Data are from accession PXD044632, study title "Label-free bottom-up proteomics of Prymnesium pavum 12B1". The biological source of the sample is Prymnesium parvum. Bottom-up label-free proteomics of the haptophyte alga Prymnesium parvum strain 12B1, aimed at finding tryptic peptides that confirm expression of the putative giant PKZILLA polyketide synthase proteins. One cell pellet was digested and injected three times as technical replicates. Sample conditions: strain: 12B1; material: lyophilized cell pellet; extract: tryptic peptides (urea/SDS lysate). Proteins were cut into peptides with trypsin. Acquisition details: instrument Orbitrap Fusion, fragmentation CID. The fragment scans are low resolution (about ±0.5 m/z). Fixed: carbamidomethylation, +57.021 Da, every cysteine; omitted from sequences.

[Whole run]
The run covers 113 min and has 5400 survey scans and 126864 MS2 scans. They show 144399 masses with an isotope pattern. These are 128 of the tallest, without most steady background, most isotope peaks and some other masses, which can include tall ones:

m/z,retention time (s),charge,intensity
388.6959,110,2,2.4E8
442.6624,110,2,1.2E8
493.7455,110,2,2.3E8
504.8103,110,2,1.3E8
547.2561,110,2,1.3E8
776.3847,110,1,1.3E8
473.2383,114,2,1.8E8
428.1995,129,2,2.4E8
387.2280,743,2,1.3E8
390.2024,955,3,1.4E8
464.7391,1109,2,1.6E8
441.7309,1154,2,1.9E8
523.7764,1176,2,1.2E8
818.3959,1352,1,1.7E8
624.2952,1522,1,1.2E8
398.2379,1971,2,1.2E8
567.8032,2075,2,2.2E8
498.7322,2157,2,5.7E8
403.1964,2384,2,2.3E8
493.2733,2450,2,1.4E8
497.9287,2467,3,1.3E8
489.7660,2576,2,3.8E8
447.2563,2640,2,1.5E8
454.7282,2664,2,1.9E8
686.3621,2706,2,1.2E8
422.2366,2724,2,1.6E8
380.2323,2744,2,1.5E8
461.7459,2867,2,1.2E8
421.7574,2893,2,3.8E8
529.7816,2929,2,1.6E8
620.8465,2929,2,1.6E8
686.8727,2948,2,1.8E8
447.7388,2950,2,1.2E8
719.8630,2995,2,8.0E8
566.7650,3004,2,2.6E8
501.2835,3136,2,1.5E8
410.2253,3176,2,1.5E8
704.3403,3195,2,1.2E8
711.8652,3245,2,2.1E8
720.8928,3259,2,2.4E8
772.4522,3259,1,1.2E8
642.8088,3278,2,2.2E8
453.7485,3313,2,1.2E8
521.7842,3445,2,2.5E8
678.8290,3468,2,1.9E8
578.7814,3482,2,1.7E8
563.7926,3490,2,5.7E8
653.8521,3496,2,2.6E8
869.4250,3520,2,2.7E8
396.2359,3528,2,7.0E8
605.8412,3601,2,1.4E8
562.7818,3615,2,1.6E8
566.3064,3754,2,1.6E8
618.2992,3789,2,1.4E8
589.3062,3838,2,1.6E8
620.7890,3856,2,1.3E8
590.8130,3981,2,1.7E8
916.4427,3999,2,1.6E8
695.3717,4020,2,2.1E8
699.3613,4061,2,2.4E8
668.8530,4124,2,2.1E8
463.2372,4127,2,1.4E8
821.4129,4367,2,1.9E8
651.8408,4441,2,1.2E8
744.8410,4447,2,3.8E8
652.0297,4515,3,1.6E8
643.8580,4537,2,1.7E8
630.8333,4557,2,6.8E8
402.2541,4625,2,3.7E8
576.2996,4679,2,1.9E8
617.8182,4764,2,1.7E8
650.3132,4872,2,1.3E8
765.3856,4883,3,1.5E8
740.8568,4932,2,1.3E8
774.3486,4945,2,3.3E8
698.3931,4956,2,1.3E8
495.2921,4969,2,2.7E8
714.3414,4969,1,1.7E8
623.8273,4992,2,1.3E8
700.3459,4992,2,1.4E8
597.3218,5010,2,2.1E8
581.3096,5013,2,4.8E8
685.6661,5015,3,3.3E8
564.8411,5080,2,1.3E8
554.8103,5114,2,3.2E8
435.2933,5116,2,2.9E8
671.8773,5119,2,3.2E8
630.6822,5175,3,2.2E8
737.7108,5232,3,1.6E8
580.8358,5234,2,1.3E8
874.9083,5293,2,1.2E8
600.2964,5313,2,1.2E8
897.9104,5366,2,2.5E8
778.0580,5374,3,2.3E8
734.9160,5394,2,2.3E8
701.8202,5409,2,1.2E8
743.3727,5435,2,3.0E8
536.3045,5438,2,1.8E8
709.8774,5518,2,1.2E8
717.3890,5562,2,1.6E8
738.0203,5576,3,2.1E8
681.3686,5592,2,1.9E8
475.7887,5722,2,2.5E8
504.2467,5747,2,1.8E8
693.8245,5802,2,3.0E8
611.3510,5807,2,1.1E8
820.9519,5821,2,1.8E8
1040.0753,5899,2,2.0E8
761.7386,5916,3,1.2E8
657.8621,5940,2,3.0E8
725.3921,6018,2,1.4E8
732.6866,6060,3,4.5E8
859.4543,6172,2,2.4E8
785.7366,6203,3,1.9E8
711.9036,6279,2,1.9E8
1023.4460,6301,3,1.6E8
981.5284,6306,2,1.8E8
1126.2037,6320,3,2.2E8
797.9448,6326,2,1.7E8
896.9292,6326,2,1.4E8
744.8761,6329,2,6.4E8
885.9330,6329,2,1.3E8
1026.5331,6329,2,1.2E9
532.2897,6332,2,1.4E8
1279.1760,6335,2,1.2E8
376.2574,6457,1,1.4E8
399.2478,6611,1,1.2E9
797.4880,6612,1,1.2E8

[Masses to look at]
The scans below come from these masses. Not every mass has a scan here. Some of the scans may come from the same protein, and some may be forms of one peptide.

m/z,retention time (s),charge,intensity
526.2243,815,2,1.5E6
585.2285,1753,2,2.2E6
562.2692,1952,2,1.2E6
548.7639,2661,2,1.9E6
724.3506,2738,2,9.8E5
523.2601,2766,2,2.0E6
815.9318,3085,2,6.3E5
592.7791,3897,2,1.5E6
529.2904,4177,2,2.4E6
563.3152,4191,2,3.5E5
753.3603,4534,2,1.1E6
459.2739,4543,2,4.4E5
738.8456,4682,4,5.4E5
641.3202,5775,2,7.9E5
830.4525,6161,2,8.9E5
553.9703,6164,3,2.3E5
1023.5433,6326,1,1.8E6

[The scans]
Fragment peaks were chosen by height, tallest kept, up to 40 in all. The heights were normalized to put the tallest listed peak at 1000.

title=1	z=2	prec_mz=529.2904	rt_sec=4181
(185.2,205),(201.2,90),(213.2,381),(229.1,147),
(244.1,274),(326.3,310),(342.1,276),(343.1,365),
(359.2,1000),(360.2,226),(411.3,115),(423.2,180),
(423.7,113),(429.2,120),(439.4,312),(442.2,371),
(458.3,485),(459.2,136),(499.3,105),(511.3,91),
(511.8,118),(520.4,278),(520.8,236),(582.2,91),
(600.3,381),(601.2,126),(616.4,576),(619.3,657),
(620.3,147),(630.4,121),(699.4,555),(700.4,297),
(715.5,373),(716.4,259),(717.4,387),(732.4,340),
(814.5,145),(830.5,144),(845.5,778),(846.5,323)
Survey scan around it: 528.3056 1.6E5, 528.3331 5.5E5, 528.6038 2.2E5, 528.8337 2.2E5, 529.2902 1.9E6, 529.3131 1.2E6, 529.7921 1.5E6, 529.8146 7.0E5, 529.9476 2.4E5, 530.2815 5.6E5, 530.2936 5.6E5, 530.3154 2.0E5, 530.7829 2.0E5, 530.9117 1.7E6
Assignment: GWVVSAVPSR (very high)
Protein: Apple domain-containing protein (AB1Y20_009732, A0AB34K2C5)
Assigned peaks:
244.1 → b2
342.1 → y3-NH3
343.1 → b3
359.2 → y3
360.2 → y3 M+1
442.2 → b4
458.3 → y4
459.2 → y4 M+1
511.3 → b5-H2O or y5-H2O
520.4 → precursor-H2O^2
582.2 → b6-H2O
600.3 → b6
601.2 → b6 M+1
616.4 → y6
699.4 → b7
700.4 → b7 M+1
715.5 → y7
814.5 → y8

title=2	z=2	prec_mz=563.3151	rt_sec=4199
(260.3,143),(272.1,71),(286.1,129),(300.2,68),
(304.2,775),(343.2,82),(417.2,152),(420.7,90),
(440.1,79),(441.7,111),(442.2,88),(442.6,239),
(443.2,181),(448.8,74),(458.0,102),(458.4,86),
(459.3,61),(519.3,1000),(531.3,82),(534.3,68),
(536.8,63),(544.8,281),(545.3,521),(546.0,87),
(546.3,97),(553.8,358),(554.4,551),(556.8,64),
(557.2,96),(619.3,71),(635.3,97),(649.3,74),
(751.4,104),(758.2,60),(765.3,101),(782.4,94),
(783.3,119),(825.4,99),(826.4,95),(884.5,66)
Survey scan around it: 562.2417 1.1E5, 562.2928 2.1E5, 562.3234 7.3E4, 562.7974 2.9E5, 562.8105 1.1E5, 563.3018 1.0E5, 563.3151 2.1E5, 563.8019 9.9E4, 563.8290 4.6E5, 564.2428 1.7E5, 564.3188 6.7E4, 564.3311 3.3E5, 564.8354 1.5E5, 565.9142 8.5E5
Assignment: unidentified

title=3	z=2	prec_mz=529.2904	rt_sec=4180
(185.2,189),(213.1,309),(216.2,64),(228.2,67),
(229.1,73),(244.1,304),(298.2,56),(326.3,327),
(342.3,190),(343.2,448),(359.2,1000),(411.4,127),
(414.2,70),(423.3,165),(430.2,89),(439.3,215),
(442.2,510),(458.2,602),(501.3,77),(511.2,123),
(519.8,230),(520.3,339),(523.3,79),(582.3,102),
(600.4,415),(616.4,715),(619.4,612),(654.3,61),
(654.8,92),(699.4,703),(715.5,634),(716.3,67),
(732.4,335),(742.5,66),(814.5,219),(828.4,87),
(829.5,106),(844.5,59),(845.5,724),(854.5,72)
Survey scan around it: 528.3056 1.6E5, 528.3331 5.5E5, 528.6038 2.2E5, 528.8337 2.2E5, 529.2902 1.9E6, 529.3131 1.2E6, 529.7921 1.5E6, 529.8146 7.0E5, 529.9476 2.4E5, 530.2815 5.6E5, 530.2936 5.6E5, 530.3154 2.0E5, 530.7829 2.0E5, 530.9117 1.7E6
The same precursor as scan 1 and at about the same time. Shared peaks include that scan's b4, b6, b7, y3, y4, y6, y7 and y8.
Assignment: GWVVSAVPSR (very high)
Protein: Apple domain-containing protein (AB1Y20_009732, A0AB34K2C5)
Assigned peaks:
216.2 → a2
244.1 → b2
342.3 → y3-NH3
343.2 → b3
359.2 → y3
414.2 → a4
442.2 → b4
458.2 → y4
511.2 → b5-H2O
520.3 → precursor-H2O^2
582.3 → b6-H2O
600.4 → b6
616.4 → y6
699.4 → b7
715.5 → y7
716.3 → y7 M+1
814.5 → y8

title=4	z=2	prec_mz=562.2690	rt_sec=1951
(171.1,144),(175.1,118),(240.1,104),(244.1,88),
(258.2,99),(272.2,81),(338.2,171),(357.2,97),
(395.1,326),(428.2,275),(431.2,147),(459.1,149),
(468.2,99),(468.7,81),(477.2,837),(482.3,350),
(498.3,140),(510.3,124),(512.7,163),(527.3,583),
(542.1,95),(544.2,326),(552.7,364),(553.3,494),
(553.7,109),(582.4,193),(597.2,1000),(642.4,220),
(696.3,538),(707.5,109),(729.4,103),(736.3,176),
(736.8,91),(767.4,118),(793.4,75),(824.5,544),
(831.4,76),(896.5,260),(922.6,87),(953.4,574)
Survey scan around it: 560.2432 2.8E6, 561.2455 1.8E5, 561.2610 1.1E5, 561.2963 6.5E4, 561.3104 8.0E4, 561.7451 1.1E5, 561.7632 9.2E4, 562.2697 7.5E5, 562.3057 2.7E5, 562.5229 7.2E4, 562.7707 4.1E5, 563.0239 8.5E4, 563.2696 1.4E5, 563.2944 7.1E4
Assignment: AVEQVDSGYR (very high)
Protein: glutaryl-CoA dehydrogenase (ETF) (AB1Y20_018580, A0AB34JSN5)
Assigned peaks:
171.1 → b2
175.1 → y1
272.2 → a3
338.2 → y2
395.1 → y3
428.2 → b4
468.2 → y8-H2O^2
477.2 → y8^2
482.3 → y4
510.3 → b5-NH3
527.3 → b5
553.3 → precursor-H2O^2
597.2 → y5
642.4 → b6
696.3 → y6
729.4 → b7
824.5 → y7
953.4 → y8

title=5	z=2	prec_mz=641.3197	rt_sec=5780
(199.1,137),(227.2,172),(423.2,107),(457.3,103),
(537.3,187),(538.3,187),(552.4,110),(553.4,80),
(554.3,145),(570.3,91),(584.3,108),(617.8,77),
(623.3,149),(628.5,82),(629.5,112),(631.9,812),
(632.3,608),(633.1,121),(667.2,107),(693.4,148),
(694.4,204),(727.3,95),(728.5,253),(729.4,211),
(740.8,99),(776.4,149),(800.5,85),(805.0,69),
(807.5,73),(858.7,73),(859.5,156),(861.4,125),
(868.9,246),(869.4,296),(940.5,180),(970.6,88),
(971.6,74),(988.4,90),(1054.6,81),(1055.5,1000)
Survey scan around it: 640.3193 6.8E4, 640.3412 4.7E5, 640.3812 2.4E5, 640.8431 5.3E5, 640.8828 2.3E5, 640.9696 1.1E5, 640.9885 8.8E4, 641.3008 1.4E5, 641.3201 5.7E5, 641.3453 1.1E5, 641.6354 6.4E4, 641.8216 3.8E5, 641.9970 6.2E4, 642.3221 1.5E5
Assignment: LLDGSELMEFK (very high)
Protein: methylcrotonoyl-CoA carboxylase (AB1Y20_015338, A0AB34JWH3)
Assigned peaks:
199.1 → a2
227.2 → b2
423.2 → y3
537.3 → y4-NH3
554.3 → y4
631.9 → precursor-H2O^2
728.5 → b7
859.5 → b8
940.5 → y8
970.6 → b9-H2O
988.4 → b9
1055.5 → y9

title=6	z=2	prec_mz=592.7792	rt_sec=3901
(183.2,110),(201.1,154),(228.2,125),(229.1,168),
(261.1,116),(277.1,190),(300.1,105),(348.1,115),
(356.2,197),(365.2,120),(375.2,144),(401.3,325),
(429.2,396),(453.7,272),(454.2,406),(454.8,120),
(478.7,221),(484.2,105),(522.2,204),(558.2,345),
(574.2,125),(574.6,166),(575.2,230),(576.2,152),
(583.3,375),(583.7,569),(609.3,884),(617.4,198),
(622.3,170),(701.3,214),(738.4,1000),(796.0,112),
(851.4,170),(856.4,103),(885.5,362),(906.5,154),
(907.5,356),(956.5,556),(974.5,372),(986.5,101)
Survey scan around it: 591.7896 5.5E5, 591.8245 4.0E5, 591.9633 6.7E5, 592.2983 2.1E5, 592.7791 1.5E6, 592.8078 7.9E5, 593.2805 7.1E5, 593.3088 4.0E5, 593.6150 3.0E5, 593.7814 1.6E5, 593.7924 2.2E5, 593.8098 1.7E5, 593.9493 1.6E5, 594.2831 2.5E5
Assignment: EVAFESFNGGK (very high)
Protein: Apple domain-containing protein (AB1Y20_009732, A0AB34K2C5)
Assigned peaks:
201.1 → a2
229.1 → b2
261.1 → y3
300.1 → b3
375.2 → y4
429.2 → b4-H2O
478.7 → y9^2
522.2 → y5
558.2 → b5-H2O
583.7 → precursor-H2O^2
609.3 → y6
738.4 → y7
885.5 → y8
906.5 → b8-H2O
956.5 → y9

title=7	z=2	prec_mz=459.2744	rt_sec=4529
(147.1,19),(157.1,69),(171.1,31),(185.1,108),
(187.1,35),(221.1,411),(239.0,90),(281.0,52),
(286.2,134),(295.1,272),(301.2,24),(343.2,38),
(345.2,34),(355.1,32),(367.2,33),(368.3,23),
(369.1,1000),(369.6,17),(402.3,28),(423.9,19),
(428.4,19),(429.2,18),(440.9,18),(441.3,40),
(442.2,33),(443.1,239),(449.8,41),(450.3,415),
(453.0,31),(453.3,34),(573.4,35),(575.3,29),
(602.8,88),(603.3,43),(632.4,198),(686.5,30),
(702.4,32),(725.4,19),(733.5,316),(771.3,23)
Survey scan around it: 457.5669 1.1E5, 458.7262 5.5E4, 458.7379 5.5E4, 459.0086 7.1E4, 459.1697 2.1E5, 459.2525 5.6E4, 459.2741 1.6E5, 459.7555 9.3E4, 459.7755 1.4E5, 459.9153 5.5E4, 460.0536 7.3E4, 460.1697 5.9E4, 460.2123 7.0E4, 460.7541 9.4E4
Assignment: AITGIPAFK (moderate)
Protein: glutaryl-CoA dehydrogenase (ETF) (AB1Y20_018580, A0AB34JSN5), if the peptide is right
Assigned peaks:
147.1 → y1
157.1 → a2
185.1 → b2
286.2 → b3
343.2 → b4
367.2 → y7^2
450.3 → precursor-H2O^2
575.3 → y5
632.4 → y6
733.5 → y7
771.3 → b8

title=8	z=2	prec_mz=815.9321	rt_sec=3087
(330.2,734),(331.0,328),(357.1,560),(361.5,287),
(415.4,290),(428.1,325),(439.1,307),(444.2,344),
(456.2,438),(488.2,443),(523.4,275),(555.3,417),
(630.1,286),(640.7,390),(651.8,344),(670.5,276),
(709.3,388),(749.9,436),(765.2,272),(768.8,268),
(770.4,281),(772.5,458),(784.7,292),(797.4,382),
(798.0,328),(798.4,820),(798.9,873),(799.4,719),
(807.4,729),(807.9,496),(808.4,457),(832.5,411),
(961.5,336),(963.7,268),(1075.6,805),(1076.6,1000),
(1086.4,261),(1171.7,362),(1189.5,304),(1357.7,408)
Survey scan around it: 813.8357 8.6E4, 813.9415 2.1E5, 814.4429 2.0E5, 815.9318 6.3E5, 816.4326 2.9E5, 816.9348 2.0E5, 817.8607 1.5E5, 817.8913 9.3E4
Assignment: no reliable match

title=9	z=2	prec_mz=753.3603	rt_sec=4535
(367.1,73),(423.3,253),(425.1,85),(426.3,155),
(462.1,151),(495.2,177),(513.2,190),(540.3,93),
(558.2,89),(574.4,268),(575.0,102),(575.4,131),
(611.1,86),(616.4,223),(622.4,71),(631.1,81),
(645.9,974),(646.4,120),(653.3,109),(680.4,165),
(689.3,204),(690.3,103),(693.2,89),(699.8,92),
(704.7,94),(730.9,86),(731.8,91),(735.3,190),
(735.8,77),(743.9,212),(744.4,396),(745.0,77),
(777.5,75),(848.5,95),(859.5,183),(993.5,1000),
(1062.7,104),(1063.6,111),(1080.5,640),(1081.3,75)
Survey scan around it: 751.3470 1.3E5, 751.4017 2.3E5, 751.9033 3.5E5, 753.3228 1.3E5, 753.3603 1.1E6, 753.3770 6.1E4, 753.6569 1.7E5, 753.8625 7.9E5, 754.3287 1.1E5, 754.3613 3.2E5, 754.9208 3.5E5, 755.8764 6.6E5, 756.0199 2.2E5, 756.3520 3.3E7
Assignment: AGSPLSPNELDSYR (very high)
Protein: methylcrotonoyl-CoA carboxylase (AB1Y20_015338, A0AB34JWH3)
Assigned peaks:
425.1 → y3
426.3 → b5
495.2 → b6-H2O
513.2 → b6
540.3 → y4
645.9 → y11^2
653.3 → y5
689.3 → y12^2
744.4 → precursor-H2O^2
993.5 → y8
1080.5 → y9
1081.3 → y9 M+1

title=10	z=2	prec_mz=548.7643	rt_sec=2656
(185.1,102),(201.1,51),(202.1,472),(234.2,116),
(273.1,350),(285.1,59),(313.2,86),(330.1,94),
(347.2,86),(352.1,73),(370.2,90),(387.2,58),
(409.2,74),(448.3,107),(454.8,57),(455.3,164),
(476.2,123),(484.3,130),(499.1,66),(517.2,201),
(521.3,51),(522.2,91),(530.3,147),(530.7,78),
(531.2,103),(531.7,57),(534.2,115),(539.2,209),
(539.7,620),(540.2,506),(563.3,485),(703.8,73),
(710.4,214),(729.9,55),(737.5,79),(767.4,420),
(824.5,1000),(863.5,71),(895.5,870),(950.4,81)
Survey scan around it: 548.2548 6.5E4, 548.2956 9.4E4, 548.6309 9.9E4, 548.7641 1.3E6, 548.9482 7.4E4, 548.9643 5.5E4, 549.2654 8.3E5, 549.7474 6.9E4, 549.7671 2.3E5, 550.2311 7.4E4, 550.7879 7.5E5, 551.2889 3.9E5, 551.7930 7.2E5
Assignment: SNAGGFSELSK (very high)
Protein: Apple domain-containing protein (AB1Y20_009732, A0AB34K2C5)
Assigned peaks:
185.1 → b2-NH3
202.1 → b2
234.2 → y2
273.1 → b3
313.2 → b4-NH3
330.1 → b4
347.2 → y3
370.2 → b5-NH3
387.2 → b5
448.3 → y9^2
476.2 → y4
517.2 → b6-NH3
534.2 → b6
539.7 → precursor-H2O^2
563.3 → y5
710.4 → y6
767.4 → y7
824.5 → y8
863.5 → b9
895.5 → y9
950.4 → b10

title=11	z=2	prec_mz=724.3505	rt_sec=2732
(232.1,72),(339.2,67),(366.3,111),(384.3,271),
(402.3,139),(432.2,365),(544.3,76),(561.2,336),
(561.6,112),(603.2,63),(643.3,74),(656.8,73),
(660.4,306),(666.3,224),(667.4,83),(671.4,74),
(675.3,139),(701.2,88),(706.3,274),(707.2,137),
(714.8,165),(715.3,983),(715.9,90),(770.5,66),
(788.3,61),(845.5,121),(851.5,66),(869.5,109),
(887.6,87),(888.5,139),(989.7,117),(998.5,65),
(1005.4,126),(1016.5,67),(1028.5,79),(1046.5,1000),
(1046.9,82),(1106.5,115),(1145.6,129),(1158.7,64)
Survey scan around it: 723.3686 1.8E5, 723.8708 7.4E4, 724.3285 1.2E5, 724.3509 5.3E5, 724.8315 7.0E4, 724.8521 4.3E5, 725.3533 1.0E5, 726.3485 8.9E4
Assignment: GGTSVGTDIVEGNNK (very high)
Protein: Peptidase S53 domain-containing protein (AB1Y20_021266, A0AB34JK48)
Assigned peaks:
384.3 → b5-H2O
402.3 → b5
432.2 → y4
544.3 → y5-NH3
561.2 → y5
643.3 → y6-NH3
660.4 → y6
675.3 → b8
715.3 → precursor-H2O^2
770.5 → b9-H2O
788.3 → b9
869.5 → b10-H2O
887.6 → b10
888.5 → y8
989.7 → y9
998.5 → b11-H2O
1016.5 → b11
1028.5 → y10-H2O
1046.5 → y10
1145.6 → y11

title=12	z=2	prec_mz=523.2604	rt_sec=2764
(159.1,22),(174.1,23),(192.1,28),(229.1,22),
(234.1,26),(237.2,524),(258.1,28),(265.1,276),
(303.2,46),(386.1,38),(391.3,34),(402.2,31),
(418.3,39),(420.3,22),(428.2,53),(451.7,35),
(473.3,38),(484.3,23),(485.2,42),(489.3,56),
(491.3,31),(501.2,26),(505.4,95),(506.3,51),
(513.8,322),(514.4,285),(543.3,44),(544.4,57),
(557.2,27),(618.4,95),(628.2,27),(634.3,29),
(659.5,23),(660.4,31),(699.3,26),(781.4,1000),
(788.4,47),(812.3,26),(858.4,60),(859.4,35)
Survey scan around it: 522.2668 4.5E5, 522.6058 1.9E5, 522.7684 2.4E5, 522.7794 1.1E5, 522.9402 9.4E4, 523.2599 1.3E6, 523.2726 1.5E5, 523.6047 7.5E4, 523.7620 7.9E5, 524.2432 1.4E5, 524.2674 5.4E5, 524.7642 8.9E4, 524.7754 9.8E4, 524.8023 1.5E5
Assignment: TYYEAAISK (very high)
Protein: Apple domain-containing protein (AB1Y20_009732, A0AB34K2C5)
Assigned peaks:
234.1 → y2
237.2 → a2
265.1 → b2
391.3 → y7^2
418.3 → y4
428.2 → b3
489.3 → y5
513.8 → precursor-H2O^2
557.2 → b4
618.4 → y6
628.2 → b5
699.3 → b6
781.4 → y7
812.3 → b7

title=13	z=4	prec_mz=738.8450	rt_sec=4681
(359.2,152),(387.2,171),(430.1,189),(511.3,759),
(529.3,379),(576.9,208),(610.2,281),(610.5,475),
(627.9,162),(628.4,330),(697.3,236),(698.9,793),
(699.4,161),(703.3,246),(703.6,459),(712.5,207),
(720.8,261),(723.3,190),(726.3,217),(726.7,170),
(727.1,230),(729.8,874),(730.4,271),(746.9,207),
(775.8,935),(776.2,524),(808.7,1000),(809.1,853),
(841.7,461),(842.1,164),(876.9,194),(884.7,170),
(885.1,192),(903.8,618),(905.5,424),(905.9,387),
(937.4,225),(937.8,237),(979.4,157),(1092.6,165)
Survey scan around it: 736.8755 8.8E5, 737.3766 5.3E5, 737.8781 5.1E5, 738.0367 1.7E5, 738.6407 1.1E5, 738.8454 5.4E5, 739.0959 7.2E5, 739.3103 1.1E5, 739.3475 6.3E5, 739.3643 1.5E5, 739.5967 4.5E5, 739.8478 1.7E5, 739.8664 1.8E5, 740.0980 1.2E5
Assignment: AATGEVVSAEDLGGADLHCGSSGVTDHLAR (high)
Protein: methylcrotonoyl-CoA carboxylase (AB1Y20_015338, A0AB34JWH3)
Assigned peaks:
359.2 → y3
430.1 → b5
511.3 → b6-H2O
529.3 → b6
628.4 → b7
697.3 → b8-H2O
698.9 → y13^2
712.5 → y6
723.3 → y21^3
746.9 → y22^3
775.8 → y23^3
808.7 → y24^3
841.7 → y25^3
876.9 → y17^2
885.1 → y26^3
905.5 → y18^2
937.8 → y28^3

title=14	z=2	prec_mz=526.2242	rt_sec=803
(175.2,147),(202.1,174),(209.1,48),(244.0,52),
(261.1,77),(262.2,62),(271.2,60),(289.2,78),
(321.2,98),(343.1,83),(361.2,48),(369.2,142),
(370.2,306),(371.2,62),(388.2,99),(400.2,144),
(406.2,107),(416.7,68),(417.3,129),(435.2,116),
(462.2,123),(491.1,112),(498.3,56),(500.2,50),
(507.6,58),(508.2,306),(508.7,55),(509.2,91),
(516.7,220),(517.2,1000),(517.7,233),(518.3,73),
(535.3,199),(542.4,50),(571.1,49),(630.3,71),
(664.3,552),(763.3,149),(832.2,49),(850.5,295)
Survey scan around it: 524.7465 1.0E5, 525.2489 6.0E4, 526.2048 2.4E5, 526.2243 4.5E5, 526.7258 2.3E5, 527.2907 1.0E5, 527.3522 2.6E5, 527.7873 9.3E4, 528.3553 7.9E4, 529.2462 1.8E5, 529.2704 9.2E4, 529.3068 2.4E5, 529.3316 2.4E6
Assignment: SNSVEECAR (very high)
Protein: Apple domain-containing protein (AB1Y20_009732, A0AB34K2C5)
Assigned peaks:
175.2 → y1
202.1 → b2
261.1 → a3
271.2 → b3-H2O
289.2 → b3
370.2 → b4-H2O
388.2 → b4 or y3-H2O
406.2 → y3
416.7 → y7-H2O^2
500.2 → b5-NH3
517.2 → precursor-H2O^2
535.3 → y4
664.3 → y5
763.3 → y6
850.5 → y7

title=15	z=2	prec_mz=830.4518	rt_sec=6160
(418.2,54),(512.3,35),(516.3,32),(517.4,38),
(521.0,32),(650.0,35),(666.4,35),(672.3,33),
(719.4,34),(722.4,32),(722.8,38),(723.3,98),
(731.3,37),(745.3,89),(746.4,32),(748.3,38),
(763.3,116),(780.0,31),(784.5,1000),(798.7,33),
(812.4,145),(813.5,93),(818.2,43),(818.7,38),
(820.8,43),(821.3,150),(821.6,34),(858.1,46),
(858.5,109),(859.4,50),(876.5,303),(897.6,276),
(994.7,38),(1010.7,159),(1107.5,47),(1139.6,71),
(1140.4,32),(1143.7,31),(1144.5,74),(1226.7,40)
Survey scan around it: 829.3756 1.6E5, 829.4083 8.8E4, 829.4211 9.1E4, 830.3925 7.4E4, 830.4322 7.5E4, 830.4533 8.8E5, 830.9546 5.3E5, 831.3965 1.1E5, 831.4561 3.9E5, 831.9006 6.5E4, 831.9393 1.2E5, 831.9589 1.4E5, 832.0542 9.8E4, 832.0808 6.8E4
Assignment: SFAQSELLPGIVAATR (high)
Protein: glutaryl-CoA dehydrogenase (ETF) (AB1Y20_018580, A0AB34JSN5)
Assigned peaks:
418.2 → y4
517.4 → y5
745.3 → b7-H2O
763.3 → b7
784.5 → y8
821.3 → precursor-H2O^2
858.5 → b8-H2O
876.5 → b8
897.6 → y9
1010.7 → y10
1139.6 → y11
1140.4 → y11 M+1
1143.7 → b11
1226.7 → y12

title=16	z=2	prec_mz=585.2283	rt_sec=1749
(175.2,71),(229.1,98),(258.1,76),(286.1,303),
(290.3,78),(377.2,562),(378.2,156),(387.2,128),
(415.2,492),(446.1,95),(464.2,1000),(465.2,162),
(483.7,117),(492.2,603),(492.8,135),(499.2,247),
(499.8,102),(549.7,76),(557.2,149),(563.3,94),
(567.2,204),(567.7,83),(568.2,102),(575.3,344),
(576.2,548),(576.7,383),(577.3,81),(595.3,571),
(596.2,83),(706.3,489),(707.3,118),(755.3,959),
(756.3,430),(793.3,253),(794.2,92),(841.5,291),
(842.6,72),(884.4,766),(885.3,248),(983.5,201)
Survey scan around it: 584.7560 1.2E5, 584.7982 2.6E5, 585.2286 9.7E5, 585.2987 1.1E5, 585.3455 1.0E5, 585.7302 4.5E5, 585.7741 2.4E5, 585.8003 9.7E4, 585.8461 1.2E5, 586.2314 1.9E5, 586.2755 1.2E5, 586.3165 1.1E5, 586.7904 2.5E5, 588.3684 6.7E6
Assignment: ADVECMSSDR (very high)
Protein: Apple domain-containing protein (AB1Y20_009732, A0AB34K2C5)
Assigned peaks:
175.2 → y1
258.1 → a3
286.1 → b3
290.3 → y2
377.2 → y3
387.2 → a4
415.2 → b4
464.2 → y4
465.2 → y4 M+1
492.2 → y8^2
549.7 → y9^2
557.2 → b5-H2O
575.3 → b5
576.2 → precursor-H2O^2
595.3 → y5
596.2 → y5 M+1
706.3 → b6
707.3 → b6 M+1
755.3 → y6
756.3 → y6 M+1
793.3 → b7
794.2 → b7 M+1
884.4 → y7
885.3 → y7 M+1
983.5 → y8

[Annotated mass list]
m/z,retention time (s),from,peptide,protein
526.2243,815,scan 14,SNSVEECAR,Apple domain-containing protein (A0AB34K2C5)
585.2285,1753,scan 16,ADVECMSSDR,Apple domain-containing protein (A0AB34K2C5)
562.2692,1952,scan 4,AVEQVDSGYR,glutaryl-CoA dehydrogenase (ETF) (A0AB34JSN5)
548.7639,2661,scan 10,SNAGGFSELSK,Apple domain-containing protein (A0AB34K2C5)
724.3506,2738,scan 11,GGTSVGTDIVEGNNK,Peptidase S53 domain-containing protein (A0AB34JK48)
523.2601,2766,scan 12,TYYEAAISK,Apple domain-containing protein (A0AB34K2C5)
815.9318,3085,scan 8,unlabelled,-
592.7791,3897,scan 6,EVAFESFNGGK,Apple domain-containing protein (A0AB34K2C5)
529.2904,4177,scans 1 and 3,GWVVSAVPSR,Apple domain-containing protein (A0AB34K2C5)
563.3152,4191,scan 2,unlabelled,-
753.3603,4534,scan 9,AGSPLSPNELDSYR,methylcrotonoyl-CoA carboxylase (A0AB34JWH3)
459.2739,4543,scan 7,AITGIPAFK (uncertain),"glutaryl-CoA dehydrogenase (ETF) (A0AB34JSN5), if the peptide is right"
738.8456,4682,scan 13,AATGEVVSAEDLGGADLHCGSSGVTDHLAR,methylcrotonoyl-CoA carboxylase (A0AB34JWH3)
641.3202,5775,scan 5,LLDGSELMEFK,methylcrotonoyl-CoA carboxylase (A0AB34JWH3)
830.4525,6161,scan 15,SFAQSELLPGIVAATR,glutaryl-CoA dehydrogenase (ETF) (A0AB34JSN5)
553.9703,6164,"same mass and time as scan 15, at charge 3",SFAQSELLPGIVAATR,glutaryl-CoA dehydrogenase (ETF) (A0AB34JSN5)
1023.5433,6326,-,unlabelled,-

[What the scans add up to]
- Scans 1, 3, 6, 10, 12, 14 and 16: 6 peptides of Apple domain-containing protein (AB1Y20_009732, A0AB34K2C5). These scans cover residues 30-39, 44-52, 213-223, 346-356, 368-376 and 507-516 of its 572 residues.
- Scans 4 and 15: 2 peptides of glutaryl-CoA dehydrogenase (ETF) (AB1Y20_018580, A0AB34JSN5). These scans cover residues 75-90 and 132-141 of its 452 residues. Scan 7 may belong here too.
- Scans 5, 9 and 13: 3 peptides of methylcrotonoyl-CoA carboxylase (AB1Y20_015338, A0AB34JWH3). These scans cover residues 252-281, 341-351 and 496-509 of its 566 residues.